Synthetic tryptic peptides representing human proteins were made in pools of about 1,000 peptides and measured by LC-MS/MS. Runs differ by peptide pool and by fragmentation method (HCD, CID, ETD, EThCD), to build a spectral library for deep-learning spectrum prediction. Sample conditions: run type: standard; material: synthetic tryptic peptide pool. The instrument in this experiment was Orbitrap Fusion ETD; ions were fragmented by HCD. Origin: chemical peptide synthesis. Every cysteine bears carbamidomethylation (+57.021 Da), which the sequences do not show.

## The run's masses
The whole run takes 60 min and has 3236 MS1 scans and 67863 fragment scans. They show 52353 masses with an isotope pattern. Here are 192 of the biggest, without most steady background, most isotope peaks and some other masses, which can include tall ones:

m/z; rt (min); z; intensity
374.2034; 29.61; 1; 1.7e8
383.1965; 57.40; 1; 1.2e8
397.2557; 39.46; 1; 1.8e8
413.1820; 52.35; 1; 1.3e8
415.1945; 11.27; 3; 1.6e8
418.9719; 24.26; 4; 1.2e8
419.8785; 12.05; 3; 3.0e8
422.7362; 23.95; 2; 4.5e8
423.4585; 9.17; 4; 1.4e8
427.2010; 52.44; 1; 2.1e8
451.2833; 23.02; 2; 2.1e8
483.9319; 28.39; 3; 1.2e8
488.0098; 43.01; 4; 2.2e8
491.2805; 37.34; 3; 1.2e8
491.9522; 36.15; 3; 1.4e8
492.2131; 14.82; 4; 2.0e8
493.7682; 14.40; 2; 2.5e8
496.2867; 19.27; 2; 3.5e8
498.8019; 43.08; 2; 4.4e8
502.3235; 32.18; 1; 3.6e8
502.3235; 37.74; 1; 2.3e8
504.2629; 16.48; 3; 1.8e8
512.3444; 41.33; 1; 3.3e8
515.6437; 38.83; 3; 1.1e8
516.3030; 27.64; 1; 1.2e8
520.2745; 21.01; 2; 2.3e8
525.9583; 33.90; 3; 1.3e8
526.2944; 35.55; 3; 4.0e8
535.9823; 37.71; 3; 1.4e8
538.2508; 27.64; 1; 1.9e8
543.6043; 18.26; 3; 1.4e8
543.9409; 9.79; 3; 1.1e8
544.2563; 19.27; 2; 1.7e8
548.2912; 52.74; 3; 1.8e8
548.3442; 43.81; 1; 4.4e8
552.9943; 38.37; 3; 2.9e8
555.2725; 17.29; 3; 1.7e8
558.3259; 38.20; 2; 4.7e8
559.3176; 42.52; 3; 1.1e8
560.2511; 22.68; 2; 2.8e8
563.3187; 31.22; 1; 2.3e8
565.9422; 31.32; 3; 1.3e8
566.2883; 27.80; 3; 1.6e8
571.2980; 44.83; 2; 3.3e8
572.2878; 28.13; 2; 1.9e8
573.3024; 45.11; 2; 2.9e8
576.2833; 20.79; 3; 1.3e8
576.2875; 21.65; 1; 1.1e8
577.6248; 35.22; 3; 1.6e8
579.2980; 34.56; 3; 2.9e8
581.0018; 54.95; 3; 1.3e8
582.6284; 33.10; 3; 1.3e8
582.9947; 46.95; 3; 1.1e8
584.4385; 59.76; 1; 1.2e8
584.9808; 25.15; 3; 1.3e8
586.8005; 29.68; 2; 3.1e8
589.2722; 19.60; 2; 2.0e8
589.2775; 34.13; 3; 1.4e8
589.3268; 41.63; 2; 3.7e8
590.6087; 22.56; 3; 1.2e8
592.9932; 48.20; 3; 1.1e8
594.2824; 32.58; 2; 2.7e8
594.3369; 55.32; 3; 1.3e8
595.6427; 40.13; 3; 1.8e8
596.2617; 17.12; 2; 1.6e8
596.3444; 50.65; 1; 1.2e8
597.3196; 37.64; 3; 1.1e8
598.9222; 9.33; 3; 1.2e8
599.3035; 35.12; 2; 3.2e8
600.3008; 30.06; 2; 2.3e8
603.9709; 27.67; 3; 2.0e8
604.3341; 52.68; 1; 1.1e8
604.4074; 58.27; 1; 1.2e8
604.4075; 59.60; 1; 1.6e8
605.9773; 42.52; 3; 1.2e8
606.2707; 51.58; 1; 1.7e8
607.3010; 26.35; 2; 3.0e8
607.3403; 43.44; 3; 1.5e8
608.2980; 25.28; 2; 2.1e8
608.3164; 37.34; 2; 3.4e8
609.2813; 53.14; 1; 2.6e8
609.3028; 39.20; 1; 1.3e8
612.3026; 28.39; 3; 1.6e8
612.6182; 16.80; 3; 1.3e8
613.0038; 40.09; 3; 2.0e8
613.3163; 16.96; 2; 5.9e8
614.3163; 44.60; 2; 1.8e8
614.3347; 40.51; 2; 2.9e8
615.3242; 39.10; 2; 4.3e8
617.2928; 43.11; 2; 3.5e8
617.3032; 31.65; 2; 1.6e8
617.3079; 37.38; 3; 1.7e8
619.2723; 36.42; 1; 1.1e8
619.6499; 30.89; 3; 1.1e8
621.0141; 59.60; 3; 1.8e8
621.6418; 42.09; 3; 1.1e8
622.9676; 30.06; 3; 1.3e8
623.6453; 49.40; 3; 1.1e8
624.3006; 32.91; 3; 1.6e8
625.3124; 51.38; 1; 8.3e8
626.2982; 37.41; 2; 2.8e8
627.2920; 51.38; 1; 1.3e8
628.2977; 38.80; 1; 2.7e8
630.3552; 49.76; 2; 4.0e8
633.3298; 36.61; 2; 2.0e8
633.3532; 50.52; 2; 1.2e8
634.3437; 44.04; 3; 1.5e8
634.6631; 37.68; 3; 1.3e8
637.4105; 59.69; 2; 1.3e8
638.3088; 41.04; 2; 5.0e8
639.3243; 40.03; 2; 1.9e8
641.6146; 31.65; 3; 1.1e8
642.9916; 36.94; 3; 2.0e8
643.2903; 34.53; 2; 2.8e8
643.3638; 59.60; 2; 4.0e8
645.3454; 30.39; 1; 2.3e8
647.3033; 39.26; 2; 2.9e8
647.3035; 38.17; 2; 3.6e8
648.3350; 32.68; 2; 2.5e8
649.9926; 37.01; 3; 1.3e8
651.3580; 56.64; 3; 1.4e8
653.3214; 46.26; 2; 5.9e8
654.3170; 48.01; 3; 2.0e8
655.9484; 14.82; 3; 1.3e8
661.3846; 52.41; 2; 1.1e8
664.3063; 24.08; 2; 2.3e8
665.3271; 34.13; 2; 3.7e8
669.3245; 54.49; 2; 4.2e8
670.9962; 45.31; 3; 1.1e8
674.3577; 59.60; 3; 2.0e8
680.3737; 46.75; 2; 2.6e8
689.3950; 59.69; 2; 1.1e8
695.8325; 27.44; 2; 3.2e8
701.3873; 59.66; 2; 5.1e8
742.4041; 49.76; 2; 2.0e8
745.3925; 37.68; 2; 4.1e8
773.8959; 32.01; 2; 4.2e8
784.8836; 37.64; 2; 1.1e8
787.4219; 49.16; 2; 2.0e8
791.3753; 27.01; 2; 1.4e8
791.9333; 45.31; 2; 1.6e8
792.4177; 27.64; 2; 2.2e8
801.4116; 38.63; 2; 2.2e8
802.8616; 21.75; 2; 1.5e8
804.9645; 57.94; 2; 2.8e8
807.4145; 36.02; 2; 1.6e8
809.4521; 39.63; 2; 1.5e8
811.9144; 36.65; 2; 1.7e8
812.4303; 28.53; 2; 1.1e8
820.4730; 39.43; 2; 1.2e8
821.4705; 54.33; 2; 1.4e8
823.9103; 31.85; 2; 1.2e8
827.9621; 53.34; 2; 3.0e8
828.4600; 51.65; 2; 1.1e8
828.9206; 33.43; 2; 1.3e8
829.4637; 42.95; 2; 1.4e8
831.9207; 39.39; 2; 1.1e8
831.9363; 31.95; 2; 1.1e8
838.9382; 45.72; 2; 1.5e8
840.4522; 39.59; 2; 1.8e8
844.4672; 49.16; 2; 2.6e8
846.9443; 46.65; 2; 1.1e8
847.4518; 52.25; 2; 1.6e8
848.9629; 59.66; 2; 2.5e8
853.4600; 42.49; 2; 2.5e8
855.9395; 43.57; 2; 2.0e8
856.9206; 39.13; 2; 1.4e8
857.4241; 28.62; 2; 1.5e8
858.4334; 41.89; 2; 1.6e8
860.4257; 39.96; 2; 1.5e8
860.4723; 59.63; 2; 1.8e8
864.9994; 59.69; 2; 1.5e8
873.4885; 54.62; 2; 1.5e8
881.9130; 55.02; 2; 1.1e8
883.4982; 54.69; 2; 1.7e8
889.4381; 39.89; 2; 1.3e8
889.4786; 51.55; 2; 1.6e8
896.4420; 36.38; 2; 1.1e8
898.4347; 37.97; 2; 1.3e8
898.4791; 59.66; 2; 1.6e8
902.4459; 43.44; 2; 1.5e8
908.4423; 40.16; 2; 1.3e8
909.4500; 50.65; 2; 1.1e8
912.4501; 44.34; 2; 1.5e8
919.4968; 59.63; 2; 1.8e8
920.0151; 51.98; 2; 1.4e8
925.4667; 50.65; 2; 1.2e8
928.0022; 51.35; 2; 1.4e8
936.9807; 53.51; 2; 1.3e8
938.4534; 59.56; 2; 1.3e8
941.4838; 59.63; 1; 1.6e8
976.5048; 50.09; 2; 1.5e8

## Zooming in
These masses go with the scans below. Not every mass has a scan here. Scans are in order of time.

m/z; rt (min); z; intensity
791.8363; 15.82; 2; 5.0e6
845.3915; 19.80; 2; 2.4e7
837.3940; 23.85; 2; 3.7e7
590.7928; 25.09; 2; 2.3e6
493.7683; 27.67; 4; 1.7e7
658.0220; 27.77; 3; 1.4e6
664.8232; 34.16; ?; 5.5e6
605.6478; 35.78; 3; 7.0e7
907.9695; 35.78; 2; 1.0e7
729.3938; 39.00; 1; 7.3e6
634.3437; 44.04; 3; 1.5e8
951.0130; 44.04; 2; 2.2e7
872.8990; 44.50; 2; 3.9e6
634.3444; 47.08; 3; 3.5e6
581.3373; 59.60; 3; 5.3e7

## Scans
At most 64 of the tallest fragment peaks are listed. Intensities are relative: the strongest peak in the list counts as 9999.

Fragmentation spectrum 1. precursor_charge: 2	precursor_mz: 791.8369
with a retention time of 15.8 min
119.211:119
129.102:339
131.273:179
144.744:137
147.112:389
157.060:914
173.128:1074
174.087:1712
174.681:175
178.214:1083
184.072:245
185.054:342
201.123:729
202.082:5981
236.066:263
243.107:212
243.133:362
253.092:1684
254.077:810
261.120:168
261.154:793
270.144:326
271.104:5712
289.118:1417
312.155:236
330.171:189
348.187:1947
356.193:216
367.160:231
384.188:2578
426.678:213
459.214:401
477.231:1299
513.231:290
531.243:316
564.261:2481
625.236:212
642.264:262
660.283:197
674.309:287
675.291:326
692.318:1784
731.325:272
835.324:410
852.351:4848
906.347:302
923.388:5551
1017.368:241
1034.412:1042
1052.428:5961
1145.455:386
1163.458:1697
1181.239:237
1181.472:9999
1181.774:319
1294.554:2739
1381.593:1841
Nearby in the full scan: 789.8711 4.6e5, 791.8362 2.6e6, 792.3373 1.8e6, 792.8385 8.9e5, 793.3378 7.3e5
Match: NSSIEEACQSESNK
Conf.: confident, 99%
Assignments: [(147.11, "y1"), (261.15, "y2"), (348.19, "y3"), (477.23, "y4"), (564.26, "y5"), (692.32, "y6"), (852.35, "y7"), (426.68, "y7^2"), (923.39, "y8"), (1052.43, "y9"), (1181.47, "y10"), (1294.55, "y11"), (1381.59, "y12"), (202.08, "b2"), (289.12, "b3"), (531.24, "b5"), (660.28, "b6"), (731.33, "b7"), (129.10, "y1-18"), (459.21, "y4-18"), (674.31, "y6-18"), (675.29, "y6-17"), (835.32, "y7-17"), (1034.41, "y9-18"), (1163.46, "y10-18"), (184.07, "b2-18"), (185.05, "b2-17"), (271.10, "b3-18"), (384.19, "b4-18"), (513.23, "b5-18"), (642.26, "b6-18"), (174.09, "a2"), (261.12, "a3"), (173.13, "internal SI-28"), (201.12, "internal SI"), (243.13, "internal IE"), (312.16, "internal SIE-18"), (330.17, "internal SIE")]

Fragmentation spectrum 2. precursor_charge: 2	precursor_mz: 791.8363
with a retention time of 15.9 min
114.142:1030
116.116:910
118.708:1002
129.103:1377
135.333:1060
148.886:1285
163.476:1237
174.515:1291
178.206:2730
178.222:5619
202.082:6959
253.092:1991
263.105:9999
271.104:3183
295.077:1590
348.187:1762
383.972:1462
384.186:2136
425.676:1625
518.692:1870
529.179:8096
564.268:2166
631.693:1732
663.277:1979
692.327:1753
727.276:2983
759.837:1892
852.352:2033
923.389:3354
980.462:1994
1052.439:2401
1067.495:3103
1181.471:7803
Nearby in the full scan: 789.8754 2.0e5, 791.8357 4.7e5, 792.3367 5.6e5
Same precursor as scan 1 and at about the same time. Recurring here: that scan's b2, y3, y5, y6, y7, y8, y9 and y10.
Match: NSSIEEACQSESNK
Conf.: confident, 99%
Assignments: [(348.19, "y3"), (564.27, "y5"), (692.33, "y6"), (852.35, "y7"), (923.39, "y8"), (1052.44, "y9"), (1181.47, "y10"), (202.08, "b2"), (129.10, "y1-18"), (271.10, "b3-18"), (384.19, "b4-18")]

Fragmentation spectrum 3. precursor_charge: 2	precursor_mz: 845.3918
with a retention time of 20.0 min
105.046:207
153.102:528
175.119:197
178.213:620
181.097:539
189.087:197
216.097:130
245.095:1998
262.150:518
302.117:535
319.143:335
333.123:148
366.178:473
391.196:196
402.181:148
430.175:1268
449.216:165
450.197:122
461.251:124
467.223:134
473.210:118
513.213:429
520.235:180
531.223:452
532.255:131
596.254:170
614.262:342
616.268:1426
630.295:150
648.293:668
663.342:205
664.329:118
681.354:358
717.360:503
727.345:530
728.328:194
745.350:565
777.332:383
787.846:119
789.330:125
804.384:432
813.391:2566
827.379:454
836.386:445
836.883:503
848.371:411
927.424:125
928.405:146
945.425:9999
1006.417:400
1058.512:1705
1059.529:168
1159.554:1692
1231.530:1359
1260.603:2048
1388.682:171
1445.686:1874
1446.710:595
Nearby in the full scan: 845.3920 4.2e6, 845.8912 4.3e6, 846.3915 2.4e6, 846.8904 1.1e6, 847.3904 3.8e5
Match: PM(+15.99)GQTTLPAEQEESR
Conf.: confident, 99%
Assignments: [(175.12, "y1"), (262.15, "y2"), (391.20, "y3"), (520.24, "y4"), (648.29, "y5"), (777.33, "y6"), (848.37, "y7"), (945.43, "y8"), (1058.51, "y9"), (1159.55, "y10"), (1260.60, "y11"), (1445.69, "y13"), (245.10, "b2"), (302.12, "b3"), (430.18, "b4"), (531.22, "b5"), (745.35, "b7"), (927.42, "y8-18"), (928.41, "y8-17"), (181.10, "b2-64"), (366.18, "b4-64"), (467.22, "b5-64"), (513.21, "b5-18"), (614.26, "b6-18"), (681.35, "b7-64"), (727.35, "b7-18"), (728.33, "b7-17"), (402.18, "a4"), (717.36, "a7"), (813.39, "precursor-64^2"), (836.39, "precursor-18^2"), (836.88, "precursor-17^2"), (333.12, "internal M(+15.99)GQ"), (1059.53, "y9 13C"), (1446.71, "y13 13C")]

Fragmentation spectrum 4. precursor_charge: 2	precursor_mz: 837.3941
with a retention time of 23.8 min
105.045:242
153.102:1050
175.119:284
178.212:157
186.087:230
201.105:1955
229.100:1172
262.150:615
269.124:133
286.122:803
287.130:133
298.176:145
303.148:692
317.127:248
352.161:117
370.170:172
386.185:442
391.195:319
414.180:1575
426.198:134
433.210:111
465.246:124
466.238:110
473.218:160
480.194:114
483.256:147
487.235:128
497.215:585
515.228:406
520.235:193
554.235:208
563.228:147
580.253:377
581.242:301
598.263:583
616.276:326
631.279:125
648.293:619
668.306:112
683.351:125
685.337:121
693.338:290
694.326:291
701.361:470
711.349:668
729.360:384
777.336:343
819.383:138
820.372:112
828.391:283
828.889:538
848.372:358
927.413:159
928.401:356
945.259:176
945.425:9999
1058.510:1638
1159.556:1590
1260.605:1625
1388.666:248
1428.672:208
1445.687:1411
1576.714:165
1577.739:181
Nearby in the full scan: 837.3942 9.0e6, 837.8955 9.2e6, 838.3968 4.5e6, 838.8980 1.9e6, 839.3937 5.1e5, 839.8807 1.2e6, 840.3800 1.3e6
Compared with scan 3, the neutral mass is about 16.00 Da lighter. The peaks in common include scan 3's y5, y6, y7, y8, y9, y10, y11 and y13. Moved by the same mass: that scan's b2 to 229.10, b3 to 286.12, b4 to 414.18, b5 to 515.23, b7 to 729.36.
Match: PMGQTTLPAEQEESR
Conf.: confident, 99%
Assignments: [(175.12, "y1"), (262.15, "y2"), (391.20, "y3"), (520.24, "y4"), (648.29, "y5"), (777.34, "y6"), (848.37, "y7"), (945.43, "y8"), (473.22, "y8^2"), (1058.51, "y9"), (1159.56, "y10"), (1260.61, "y11"), (1388.67, "y12"), (1445.69, "y13"), (1576.71, "y14"), (229.10, "b2"), (286.12, "b3"), (414.18, "b4"), (515.23, "b5"), (616.28, "b6"), (729.36, "b7"), (927.41, "y8-18"), (928.40, "y8-17"), (1428.67, "y13-17"), (497.22, "b5-18"), (598.26, "b6-18"), (711.35, "b7-18"), (201.11, "a2"), (386.19, "a4"), (487.24, "a5"), (701.36, "a7"), (828.39, "precursor-18^2"), (186.09, "internal GQ"), (269.12, "internal GQT-18"), (287.13, "internal GQT"), (317.13, "internal MGQ"), (426.20, "internal PAEQ"), (828.89, "precursor-18^2 13C"), (1577.74, "y14 13C")]

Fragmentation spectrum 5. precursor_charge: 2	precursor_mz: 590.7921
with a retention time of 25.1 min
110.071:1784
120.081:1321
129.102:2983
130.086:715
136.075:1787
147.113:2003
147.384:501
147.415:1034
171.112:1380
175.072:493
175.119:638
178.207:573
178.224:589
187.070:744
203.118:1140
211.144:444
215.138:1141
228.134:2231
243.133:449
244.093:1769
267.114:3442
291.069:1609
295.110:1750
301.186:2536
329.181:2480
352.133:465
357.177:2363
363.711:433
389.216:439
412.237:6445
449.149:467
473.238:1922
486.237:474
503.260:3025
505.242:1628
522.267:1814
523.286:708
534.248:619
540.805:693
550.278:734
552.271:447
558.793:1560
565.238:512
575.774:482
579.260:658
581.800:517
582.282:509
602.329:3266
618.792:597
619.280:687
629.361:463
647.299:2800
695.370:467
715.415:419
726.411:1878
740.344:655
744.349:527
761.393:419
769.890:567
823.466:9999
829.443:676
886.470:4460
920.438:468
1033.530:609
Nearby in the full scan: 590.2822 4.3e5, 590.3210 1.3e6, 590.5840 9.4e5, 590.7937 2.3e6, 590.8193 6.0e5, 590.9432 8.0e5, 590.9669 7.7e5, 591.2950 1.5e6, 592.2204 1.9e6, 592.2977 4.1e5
Match: M(+15.99)FGNIVNQNK
Conf.: confident, 99%
Assignments: [(147.11, "y1"), (389.22, "y3"), (503.26, "y4"), (602.33, "y5"), (715.42, "y6"), (829.44, "y7"), (886.47, "y8"), (1033.53, "y9"), (295.11, "b2"), (352.13, "b3"), (579.26, "b5"), (920.44, "b8"), (129.10, "y1-18"), (130.09, "y1-17"), (486.24, "y4-17"), (449.15, "b4-17"), (267.11, "a2"), (558.79, "precursor-64^2"), (581.80, "precursor-18^2"), (582.28, "precursor-17^2"), (120.08, "immonium F")]

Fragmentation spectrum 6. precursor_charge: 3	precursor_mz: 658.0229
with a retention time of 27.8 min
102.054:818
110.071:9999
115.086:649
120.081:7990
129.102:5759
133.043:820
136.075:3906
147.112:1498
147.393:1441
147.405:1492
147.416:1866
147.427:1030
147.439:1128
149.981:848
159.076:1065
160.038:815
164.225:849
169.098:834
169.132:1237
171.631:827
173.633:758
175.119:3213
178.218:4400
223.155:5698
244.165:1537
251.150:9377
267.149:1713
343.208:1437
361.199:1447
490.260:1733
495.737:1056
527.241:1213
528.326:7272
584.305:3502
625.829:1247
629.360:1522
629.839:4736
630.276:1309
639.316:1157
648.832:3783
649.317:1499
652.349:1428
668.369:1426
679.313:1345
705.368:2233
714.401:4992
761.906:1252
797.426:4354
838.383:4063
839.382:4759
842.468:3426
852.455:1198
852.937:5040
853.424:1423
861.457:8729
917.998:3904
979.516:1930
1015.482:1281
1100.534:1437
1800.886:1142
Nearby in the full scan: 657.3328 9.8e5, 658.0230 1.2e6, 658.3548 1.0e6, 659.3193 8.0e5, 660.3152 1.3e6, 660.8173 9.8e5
Match: HLQALLETSHQWPKQR
Conf.: confident, 99%
Assignments: [(175.12, "y1"), (528.33, "y4"), (714.40, "y5"), (842.47, "y6"), (979.52, "y7"), (490.26, "y7^2"), (584.31, "y9^2"), (648.83, "y10^2"), (705.37, "y11^2"), (761.91, "y12^2"), (797.43, "y13^2"), (861.46, "y14^2"), (918.00, "y15^2"), (251.15, "b2"), (629.84, "b11^2"), (852.46, "y14-18^2"), (852.94, "y14-17^2"), (361.20, "b3-18"), (223.16, "a2"), (652.35, "precursor-17^3"), (102.05, "immonium E"), (110.07, "immonium H")]

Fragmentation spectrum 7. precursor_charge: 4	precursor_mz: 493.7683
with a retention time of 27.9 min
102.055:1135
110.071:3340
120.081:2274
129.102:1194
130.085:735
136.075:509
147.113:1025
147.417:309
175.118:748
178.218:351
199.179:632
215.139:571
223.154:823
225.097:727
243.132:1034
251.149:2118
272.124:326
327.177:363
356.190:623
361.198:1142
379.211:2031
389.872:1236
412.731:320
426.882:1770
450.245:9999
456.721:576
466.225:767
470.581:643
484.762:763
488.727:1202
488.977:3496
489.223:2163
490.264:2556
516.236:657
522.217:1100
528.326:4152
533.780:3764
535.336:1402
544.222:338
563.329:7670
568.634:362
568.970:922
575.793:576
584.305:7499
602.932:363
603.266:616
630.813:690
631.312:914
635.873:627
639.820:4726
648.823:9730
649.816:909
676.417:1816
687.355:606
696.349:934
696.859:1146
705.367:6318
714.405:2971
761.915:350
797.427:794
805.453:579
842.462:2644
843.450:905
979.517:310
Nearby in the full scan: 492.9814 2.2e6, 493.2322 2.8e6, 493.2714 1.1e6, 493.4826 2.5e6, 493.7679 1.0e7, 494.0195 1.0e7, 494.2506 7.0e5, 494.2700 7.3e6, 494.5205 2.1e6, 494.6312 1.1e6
Same neutral mass as scan 6, in a different charge state and at about the same time. The peaks in common include scan 6's y6, y7, y7^2, y9^2, y10^2, y11^2, y12^2 and y13^2.
Match: HLQALLETSHQWPKQR
Conf.: confident, 99%
Assignments: [(175.12, "y1"), (528.33, "y4"), (714.41, "y5"), (842.46, "y6"), (979.52, "y7"), (490.26, "y7^2"), (327.18, "y7^3"), (533.78, "y8^2"), (356.19, "y8^3"), (584.31, "y9^2"), (389.87, "y9^3"), (648.82, "y10^2"), (705.37, "y11^2"), (470.58, "y11^3"), (761.92, "y12^2"), (797.43, "y13^2"), (251.15, "b2"), (379.21, "b3"), (450.25, "b4"), (563.33, "b5"), (676.42, "b6"), (805.45, "b7"), (575.79, "y9-17^2"), (639.82, "y10-18^2"), (696.86, "y11-17^2"), (361.20, "b3-18"), (223.15, "a2"), (535.34, "a5"), (215.14, "internal LE-28"), (225.10, "internal SH"), (243.13, "internal LE"), (102.06, "immonium E"), (110.07, "immonium H")]

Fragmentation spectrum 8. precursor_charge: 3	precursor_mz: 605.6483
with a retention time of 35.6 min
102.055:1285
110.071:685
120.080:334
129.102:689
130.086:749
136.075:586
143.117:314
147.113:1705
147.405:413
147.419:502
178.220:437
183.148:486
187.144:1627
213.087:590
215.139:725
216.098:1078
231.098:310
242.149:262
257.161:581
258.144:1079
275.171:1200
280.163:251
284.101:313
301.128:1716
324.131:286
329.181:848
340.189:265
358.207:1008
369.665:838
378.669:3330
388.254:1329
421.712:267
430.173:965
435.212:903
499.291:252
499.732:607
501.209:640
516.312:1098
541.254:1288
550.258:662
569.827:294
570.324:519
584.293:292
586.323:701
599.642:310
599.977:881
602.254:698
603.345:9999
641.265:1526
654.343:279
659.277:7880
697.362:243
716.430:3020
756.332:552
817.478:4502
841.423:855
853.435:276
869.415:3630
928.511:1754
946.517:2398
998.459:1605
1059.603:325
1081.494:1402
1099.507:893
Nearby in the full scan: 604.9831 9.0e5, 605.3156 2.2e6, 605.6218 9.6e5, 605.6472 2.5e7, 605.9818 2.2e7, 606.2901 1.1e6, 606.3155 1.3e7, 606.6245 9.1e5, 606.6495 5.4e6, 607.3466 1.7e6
Match: YHEATGPLETISQLQK
Conf.: confident, 99%
Assignments: [(147.11, "y1"), (275.17, "y2"), (388.25, "y3"), (516.31, "y4"), (603.35, "y5"), (716.43, "y6"), (817.48, "y7"), (946.52, "y8"), (1059.60, "y9"), (301.13, "b2"), (430.17, "b3"), (501.21, "b4"), (602.25, "b5"), (659.28, "b6"), (756.33, "b7"), (378.67, "b7^2"), (869.42, "b8"), (435.21, "b8^2"), (998.46, "b9"), (499.73, "b9^2"), (1099.51, "b10"), (550.26, "b10^2"), (129.10, "y1-18"), (130.09, "y1-17"), (257.16, "y2-18"), (258.14, "y2-17"), (499.29, "y4-17"), (586.32, "y5-17"), (928.51, "y8-18"), (569.83, "y10-18^2"), (570.32, "y10-17^2"), (641.27, "b6-18"), (369.67, "b7-18^2"), (1081.49, "b10-18"), (541.25, "b10-18^2"), (841.42, "a8"), (599.64, "precursor-18^3"), (599.98, "precursor-17^3"), (187.14, "internal TI-28"), (213.09, "internal ET-18"), (215.14, "internal TI"), (216.10, "internal SQ"), (231.10, "internal ET"), (242.15, "internal QL"), (329.18, "internal ISQ"), (340.19, "internal PLE"), (102.06, "immonium E"), (110.07, "immonium H"), (136.08, "immonium Y")]

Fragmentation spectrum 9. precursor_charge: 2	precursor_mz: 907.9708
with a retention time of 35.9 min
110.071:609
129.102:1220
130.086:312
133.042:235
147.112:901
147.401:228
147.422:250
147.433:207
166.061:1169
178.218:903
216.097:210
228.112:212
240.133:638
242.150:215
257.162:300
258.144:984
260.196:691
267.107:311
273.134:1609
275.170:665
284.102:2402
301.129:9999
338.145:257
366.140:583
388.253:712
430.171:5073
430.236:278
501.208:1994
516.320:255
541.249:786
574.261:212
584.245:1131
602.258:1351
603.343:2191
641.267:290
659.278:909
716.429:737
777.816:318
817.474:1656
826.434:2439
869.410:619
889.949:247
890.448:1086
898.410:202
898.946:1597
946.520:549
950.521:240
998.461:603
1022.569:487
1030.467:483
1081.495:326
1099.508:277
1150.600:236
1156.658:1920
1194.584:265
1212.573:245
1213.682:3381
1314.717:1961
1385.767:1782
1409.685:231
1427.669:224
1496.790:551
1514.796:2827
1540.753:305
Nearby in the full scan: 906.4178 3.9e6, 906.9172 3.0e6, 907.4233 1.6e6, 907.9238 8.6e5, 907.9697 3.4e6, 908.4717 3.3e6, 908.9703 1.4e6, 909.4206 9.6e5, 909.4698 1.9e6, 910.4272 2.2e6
The same neutral mass as scan 8, at another charge and at about the same time. The peaks in common include that scan's y1, y2, y3, y4, y5, y6, y7 and y8.
Match: YHEATGPLETISQLQK
Conf.: confident, 99%
Assignments: [(147.11, "y1"), (275.17, "y2"), (388.25, "y3"), (516.32, "y4"), (603.34, "y5"), (716.43, "y6"), (817.47, "y7"), (946.52, "y8"), (1156.66, "y10"), (1213.68, "y11"), (1314.72, "y12"), (1385.77, "y13"), (1514.80, "y14"), (826.43, "y15^2"), (301.13, "b2"), (430.17, "b3"), (501.21, "b4"), (602.26, "b5"), (659.28, "b6"), (869.41, "b8"), (998.46, "b9"), (1099.51, "b10"), (1212.57, "b11"), (1427.67, "b13"), (1540.75, "b14"), (129.10, "y1-18"), (130.09, "y1-17"), (257.16, "y2-18"), (258.14, "y2-17"), (1496.79, "y14-18"), (584.25, "b5-18"), (641.27, "b6-18"), (1081.50, "b10-18"), (541.25, "b10-18^2"), (1194.58, "b11-18"), (1409.69, "b13-18"), (273.13, "a2"), (574.26, "a5"), (898.95, "precursor-18^2"), (216.10, "internal SQ"), (242.15, "internal QL"), (267.11, "internal HE"), (338.15, "internal HEA"), (430.24, "internal TISQ"), (110.07, "immonium H")]

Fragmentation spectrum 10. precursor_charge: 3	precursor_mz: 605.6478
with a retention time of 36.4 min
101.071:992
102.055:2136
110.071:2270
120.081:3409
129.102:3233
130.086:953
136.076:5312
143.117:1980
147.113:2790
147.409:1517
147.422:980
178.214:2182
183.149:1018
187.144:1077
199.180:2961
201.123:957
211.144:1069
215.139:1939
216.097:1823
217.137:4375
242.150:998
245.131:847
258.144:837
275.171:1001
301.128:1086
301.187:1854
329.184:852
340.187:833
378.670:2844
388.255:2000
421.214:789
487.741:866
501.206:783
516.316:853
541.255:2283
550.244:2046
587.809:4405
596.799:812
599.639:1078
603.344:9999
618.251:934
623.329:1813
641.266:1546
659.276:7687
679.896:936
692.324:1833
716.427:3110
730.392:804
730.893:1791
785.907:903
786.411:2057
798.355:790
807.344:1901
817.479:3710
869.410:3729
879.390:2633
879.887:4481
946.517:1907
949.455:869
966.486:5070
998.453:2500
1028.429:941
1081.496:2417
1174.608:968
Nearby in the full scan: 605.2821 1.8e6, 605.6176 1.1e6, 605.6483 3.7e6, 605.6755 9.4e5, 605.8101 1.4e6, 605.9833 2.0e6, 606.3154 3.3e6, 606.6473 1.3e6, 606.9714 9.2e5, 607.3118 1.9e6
The same precursor as scan 8. Recurring here: scan 8's y1, y2, y3, y4, y5, y6, y7 and y8.
Match: YHEATGPLETISQLQK
Conf.: confident, 99%
Assignments: [(147.11, "y1"), (275.17, "y2"), (388.26, "y3"), (516.32, "y4"), (603.34, "y5"), (716.43, "y6"), (817.48, "y7"), (946.52, "y8"), (301.13, "b2"), (501.21, "b4"), (659.28, "b6"), (378.67, "b7^2"), (869.41, "b8"), (998.45, "b9"), (129.10, "y1-18"), (130.09, "y1-17"), (258.14, "y2-17"), (641.27, "b6-18"), (1081.50, "b10-18"), (541.26, "b10-18^2"), (599.64, "precursor-18^3"), (183.15, "internal PL-28"), (187.14, "internal TI-28"), (201.12, "internal IS"), (211.14, "internal PL"), (215.14, "internal TI"), (216.10, "internal SQ"), (242.15, "internal QL"), (329.18, "internal ISQ"), (340.19, "internal PLE"), (101.07, "immonium Q"), (102.06, "immonium E"), (110.07, "immonium H"), (136.08, "immonium Y")]

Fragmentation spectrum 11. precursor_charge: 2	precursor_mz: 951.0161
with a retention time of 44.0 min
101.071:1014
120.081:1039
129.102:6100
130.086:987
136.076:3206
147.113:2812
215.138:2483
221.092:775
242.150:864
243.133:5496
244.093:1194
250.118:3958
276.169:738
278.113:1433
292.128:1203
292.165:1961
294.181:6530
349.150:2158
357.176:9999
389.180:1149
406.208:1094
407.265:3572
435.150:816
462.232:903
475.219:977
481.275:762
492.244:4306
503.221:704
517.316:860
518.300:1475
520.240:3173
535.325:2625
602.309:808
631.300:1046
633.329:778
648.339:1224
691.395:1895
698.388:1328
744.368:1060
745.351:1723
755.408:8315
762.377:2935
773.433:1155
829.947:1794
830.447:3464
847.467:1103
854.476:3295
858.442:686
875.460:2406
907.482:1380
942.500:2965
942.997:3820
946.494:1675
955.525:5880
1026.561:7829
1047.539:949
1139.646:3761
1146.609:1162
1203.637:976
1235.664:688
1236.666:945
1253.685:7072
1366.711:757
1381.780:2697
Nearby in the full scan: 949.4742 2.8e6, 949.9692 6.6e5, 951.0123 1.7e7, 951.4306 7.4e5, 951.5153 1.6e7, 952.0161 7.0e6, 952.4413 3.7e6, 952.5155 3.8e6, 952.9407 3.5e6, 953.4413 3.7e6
Match: LENYKNLATVGYQLFK
Conf.: confident, 99%
Assignments: [(147.11, "y1"), (294.18, "y2"), (407.27, "y3"), (535.33, "y4"), (698.39, "y5"), (755.41, "y6"), (854.48, "y7"), (955.53, "y8"), (1026.56, "y9"), (1139.65, "y10"), (1253.69, "y11"), (1381.78, "y12"), (691.40, "y12^2"), (829.95, "y14^2"), (243.13, "b2"), (357.18, "b3"), (520.24, "b4"), (648.34, "b5"), (762.38, "b6"), (875.46, "b7"), (946.49, "b8"), (1047.54, "b9"), (1146.61, "b10"), (1203.64, "b11"), (1366.71, "b12"), (129.10, "y1-18"), (130.09, "y1-17"), (276.17, "y2-18"), (517.32, "y4-18"), (518.30, "y4-17"), (1236.67, "y11-17"), (744.37, "b6-18"), (745.35, "b6-17"), (858.44, "b7-17"), (215.14, "a2"), (492.24, "a4"), (847.47, "a7"), (942.50, "precursor-17^2"), (221.09, "internal GY"), (242.15, "internal QL"), (244.09, "internal EN"), (250.12, "internal NY-28"), (278.11, "internal NY"), (292.13, "internal YQ"), (292.17, "internal YK"), (349.15, "internal GYQ"), (406.21, "internal NYK"), (462.23, "internal GYQL"), (101.07, "immonium Q"), (120.08, "immonium F"), (136.08, "immonium Y"), (830.45, "y14^2 13C"), (943.00, "precursor-17^2 13C")]

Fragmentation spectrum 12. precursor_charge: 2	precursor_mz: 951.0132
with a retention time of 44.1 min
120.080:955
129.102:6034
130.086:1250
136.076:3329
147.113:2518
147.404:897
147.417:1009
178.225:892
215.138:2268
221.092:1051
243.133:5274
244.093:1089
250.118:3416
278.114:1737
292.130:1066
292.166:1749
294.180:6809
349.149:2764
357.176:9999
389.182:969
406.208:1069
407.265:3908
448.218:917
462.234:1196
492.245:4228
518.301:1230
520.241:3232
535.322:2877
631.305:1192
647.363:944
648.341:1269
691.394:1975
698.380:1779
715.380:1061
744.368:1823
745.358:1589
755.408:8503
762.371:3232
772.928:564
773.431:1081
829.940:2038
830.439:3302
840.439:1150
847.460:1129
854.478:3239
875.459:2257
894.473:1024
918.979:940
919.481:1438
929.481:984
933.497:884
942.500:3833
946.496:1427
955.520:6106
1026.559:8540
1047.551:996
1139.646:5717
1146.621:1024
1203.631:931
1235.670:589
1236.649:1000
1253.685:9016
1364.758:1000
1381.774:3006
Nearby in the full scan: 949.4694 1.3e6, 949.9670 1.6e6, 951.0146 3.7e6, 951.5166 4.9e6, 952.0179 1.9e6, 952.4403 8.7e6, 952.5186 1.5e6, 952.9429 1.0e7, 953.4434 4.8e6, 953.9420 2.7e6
Same precursor as scan 11 and at about the same time. Shared peaks include scan 11's y7, y8, y9, y10, y11, y12, y12^2 and y14^2.
Match: LENYKNLATVGYQLFK
Conf.: confident, 99%
Assignments: [(147.11, "y1"), (294.18, "y2"), (407.27, "y3"), (535.32, "y4"), (698.38, "y5"), (755.41, "y6"), (854.48, "y7"), (955.52, "y8"), (1026.56, "y9"), (1139.65, "y10"), (1253.69, "y11"), (1381.77, "y12"), (691.39, "y12^2"), (772.93, "y13^2"), (829.94, "y14^2"), (894.47, "y15^2"), (243.13, "b2"), (357.18, "b3"), (520.24, "b4"), (648.34, "b5"), (762.37, "b6"), (875.46, "b7"), (946.50, "b8"), (1047.55, "b9"), (1146.62, "b10"), (1203.63, "b11"), (129.10, "y1-18"), (130.09, "y1-17"), (518.30, "y4-17"), (1235.67, "y11-18"), (1236.65, "y11-17"), (1364.76, "y12-17"), (631.31, "b5-17"), (744.37, "b6-18"), (745.36, "b6-17"), (929.48, "b8-17"), (215.14, "a2"), (492.25, "a4"), (847.46, "a7"), (942.50, "precursor-17^2"), (221.09, "internal GY"), (244.09, "internal EN"), (250.12, "internal NY-28"), (278.11, "internal NY"), (292.13, "internal YQ"), (292.17, "internal YK"), (349.15, "internal GYQ"), (406.21, "internal NYK"), (448.22, "internal VGYQ"), (462.23, "internal GYQL"), (120.08, "immonium F"), (136.08, "immonium Y"), (830.44, "y14^2 13C")]

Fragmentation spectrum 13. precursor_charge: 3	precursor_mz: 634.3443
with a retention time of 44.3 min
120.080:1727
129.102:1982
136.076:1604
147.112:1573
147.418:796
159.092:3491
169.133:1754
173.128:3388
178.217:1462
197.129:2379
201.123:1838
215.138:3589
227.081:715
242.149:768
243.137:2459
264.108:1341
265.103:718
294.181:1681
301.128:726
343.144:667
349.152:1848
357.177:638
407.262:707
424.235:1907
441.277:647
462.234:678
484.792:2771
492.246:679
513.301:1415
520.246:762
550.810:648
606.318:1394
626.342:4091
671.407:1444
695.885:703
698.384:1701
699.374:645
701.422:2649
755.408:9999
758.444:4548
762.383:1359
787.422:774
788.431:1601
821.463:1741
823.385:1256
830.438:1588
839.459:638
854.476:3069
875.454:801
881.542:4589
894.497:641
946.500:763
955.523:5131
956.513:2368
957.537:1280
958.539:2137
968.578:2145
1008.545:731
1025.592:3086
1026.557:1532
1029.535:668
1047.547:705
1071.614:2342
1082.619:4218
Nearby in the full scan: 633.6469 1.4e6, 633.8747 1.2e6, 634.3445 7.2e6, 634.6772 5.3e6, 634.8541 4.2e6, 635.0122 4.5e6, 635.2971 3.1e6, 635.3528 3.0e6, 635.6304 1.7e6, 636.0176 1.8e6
Same neutral mass as scan 12, at another charge and at about the same time. The peaks in common include scan 12's y1, y2, y3, y5, y6, y7, y8 and y9.
Match: LENYKNLATVGYQLFK
Conf.: confident, 99%
Assignments: [(147.11, "y1"), (294.18, "y2"), (407.26, "y3"), (698.38, "y5"), (755.41, "y6"), (854.48, "y7"), (955.52, "y8"), (1026.56, "y9"), (243.14, "b2"), (357.18, "b3"), (520.25, "b4"), (762.38, "b6"), (875.45, "b7"), (946.50, "b8"), (1047.55, "b9"), (129.10, "y1-18"), (1008.55, "y9-18"), (1029.54, "b9-18"), (215.14, "a2"), (492.25, "a4"), (349.15, "internal GYQ"), (462.23, "internal GYQL"), (120.08, "immonium F"), (136.08, "immonium Y"), (956.51, "y8 13C")]

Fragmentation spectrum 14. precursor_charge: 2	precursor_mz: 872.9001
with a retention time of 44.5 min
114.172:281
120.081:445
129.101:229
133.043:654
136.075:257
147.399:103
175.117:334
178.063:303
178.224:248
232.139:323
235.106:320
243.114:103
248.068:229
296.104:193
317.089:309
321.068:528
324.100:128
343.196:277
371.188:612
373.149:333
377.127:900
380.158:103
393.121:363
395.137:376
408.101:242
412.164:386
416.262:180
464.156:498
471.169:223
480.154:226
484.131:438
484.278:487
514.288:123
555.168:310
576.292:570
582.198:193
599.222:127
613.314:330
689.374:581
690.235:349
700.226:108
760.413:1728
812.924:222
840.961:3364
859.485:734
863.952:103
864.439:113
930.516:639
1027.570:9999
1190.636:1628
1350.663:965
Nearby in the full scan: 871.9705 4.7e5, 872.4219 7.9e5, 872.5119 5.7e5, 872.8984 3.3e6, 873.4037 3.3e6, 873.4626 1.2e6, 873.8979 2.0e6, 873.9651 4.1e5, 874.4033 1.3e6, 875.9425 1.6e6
Match: FSCCYPAVALCALGR
Conf.: confident, 99%
Assignments: [(175.12, "y1"), (232.14, "y2"), (416.26, "y4"), (576.29, "y5"), (689.37, "y6"), (760.41, "y7"), (859.49, "y8"), (930.52, "y9"), (1027.57, "y10"), (514.29, "y10^2"), (1190.64, "y11"), (1350.66, "y12"), (235.11, "b2"), (395.14, "b3"), (555.17, "b4"), (377.13, "b3-18"), (700.23, "b5-18"), (248.07, "internal SC"), (296.10, "internal CY-28"), (321.07, "internal CC"), (324.10, "internal CY"), (408.10, "internal SCC"), (484.13, "internal CCY"), (120.08, "immonium F"), (133.04, "immonium C(cam)"), (136.08, "immonium Y")]

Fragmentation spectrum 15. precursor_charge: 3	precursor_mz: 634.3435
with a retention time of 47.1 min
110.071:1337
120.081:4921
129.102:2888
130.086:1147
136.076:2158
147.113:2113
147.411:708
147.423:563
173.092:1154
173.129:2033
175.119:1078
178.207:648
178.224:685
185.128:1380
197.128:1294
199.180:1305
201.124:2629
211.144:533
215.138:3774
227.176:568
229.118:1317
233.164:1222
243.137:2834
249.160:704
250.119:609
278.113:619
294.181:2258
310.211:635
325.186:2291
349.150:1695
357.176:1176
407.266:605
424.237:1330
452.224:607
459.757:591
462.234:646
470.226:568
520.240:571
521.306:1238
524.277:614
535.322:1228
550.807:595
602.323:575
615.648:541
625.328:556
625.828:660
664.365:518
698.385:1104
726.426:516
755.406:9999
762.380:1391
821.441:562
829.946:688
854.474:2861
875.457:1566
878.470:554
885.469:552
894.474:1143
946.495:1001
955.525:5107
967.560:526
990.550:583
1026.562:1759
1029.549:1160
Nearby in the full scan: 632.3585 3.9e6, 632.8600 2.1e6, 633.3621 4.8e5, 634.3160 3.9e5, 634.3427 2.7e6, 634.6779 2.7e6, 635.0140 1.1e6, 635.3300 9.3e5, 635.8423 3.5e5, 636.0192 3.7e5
Same precursor as scan 13, but 3 min later. Shared peaks include scan 13's y1, y2, y3, y5, y6, y7, y8 and y9.
Match: LENYKNLATVGYQLFK
Conf.: confident, 99%
Assignments: [(147.11, "y1"), (294.18, "y2"), (407.27, "y3"), (535.32, "y4"), (698.39, "y5"), (755.41, "y6"), (854.47, "y7"), (955.53, "y8"), (1026.56, "y9"), (829.95, "y14^2"), (894.47, "y15^2"), (243.14, "b2"), (357.18, "b3"), (520.24, "b4"), (762.38, "b6"), (875.46, "b7"), (946.50, "b8"), (524.28, "b9^2"), (602.32, "b11^2"), (129.10, "y1-18"), (130.09, "y1-17"), (821.44, "y14-17^2"), (885.47, "y15-18^2"), (1029.55, "b9-18"), (215.14, "a2"), (173.09, "internal AT"), (173.13, "internal TV-28"), (185.13, "internal LA"), (201.12, "internal TV"), (250.12, "internal NY-28"), (278.11, "internal NY"), (349.15, "internal GYQ"), (462.23, "internal GYQL"), (120.08, "immonium F"), (136.08, "immonium Y")]

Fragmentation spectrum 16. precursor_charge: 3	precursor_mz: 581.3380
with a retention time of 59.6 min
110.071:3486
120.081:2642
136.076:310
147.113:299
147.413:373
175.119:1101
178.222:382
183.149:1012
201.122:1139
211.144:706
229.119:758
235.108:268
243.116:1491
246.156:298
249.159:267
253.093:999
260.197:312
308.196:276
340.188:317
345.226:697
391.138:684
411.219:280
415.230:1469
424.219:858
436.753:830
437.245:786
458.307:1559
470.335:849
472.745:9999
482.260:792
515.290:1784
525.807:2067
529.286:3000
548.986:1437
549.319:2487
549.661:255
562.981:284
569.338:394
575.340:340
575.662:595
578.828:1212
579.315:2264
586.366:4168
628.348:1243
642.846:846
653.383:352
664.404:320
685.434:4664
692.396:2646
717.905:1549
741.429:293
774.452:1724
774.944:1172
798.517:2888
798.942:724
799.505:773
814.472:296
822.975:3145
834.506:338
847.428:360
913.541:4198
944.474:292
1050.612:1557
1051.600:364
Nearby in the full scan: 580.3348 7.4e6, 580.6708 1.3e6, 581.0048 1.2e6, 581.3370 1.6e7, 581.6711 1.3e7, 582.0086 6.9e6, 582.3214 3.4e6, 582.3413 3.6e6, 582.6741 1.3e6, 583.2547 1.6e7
Match: PPLEAAIHDIVQLVAR
Conf.: confident, 99%
Assignments: [(175.12, "y1"), (246.16, "y2"), (345.23, "y3"), (458.31, "y4"), (586.37, "y5"), (685.43, "y6"), (798.52, "y7"), (913.54, "y8"), (1050.61, "y9"), (525.81, "y9^2"), (653.38, "y12^2"), (717.91, "y13^2"), (774.45, "y14^2"), (822.98, "y15^2"), (548.99, "y15^3"), (308.20, "b3"), (437.25, "b4"), (579.32, "b6"), (692.40, "b7"), (415.23, "b8^2"), (944.47, "b9"), (472.75, "b9^2"), (529.29, "b10^2"), (578.83, "b11^2"), (642.85, "b12^2"), (569.34, "y5-17"), (814.47, "y15-17^2"), (664.40, "a7"), (575.34, "precursor-18^3"), (575.66, "precursor-17^3"), (183.15, "internal PL-28"), (201.12, "internal DI-28"), (211.14, "internal PL"), (229.12, "internal DI"), (253.09, "internal HD"), (340.19, "internal PLE"), (411.22, "internal PLEA"), (482.26, "internal PLEAA"), (110.07, "immonium H"), (549.32, "y15^3 13C"), (549.66, "y15^3 13C2"), (774.94, "y14^2 13C"), (1051.60, "y9 13C")]

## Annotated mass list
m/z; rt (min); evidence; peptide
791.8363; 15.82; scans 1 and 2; NSSIEEACQSESNK
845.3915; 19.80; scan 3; PM(+15.99)GQTTLPAEQEESR
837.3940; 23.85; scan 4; PMGQTTLPAEQEESR
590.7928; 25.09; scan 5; M(+15.99)FGNIVNQNK
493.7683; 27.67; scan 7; HLQALLETSHQWPKQR
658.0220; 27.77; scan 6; HLQALLETSHQWPKQR
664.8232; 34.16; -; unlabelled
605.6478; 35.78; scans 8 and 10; YHEATGPLETISQLQK
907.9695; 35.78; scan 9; YHEATGPLETISQLQK
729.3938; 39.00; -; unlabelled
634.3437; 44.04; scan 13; LENYKNLATVGYQLFK
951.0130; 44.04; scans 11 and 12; LENYKNLATVGYQLFK
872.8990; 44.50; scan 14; FSCCYPAVALCALGR
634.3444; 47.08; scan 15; LENYKNLATVGYQLFK
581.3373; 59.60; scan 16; PPLEAAIHDIVQLVAR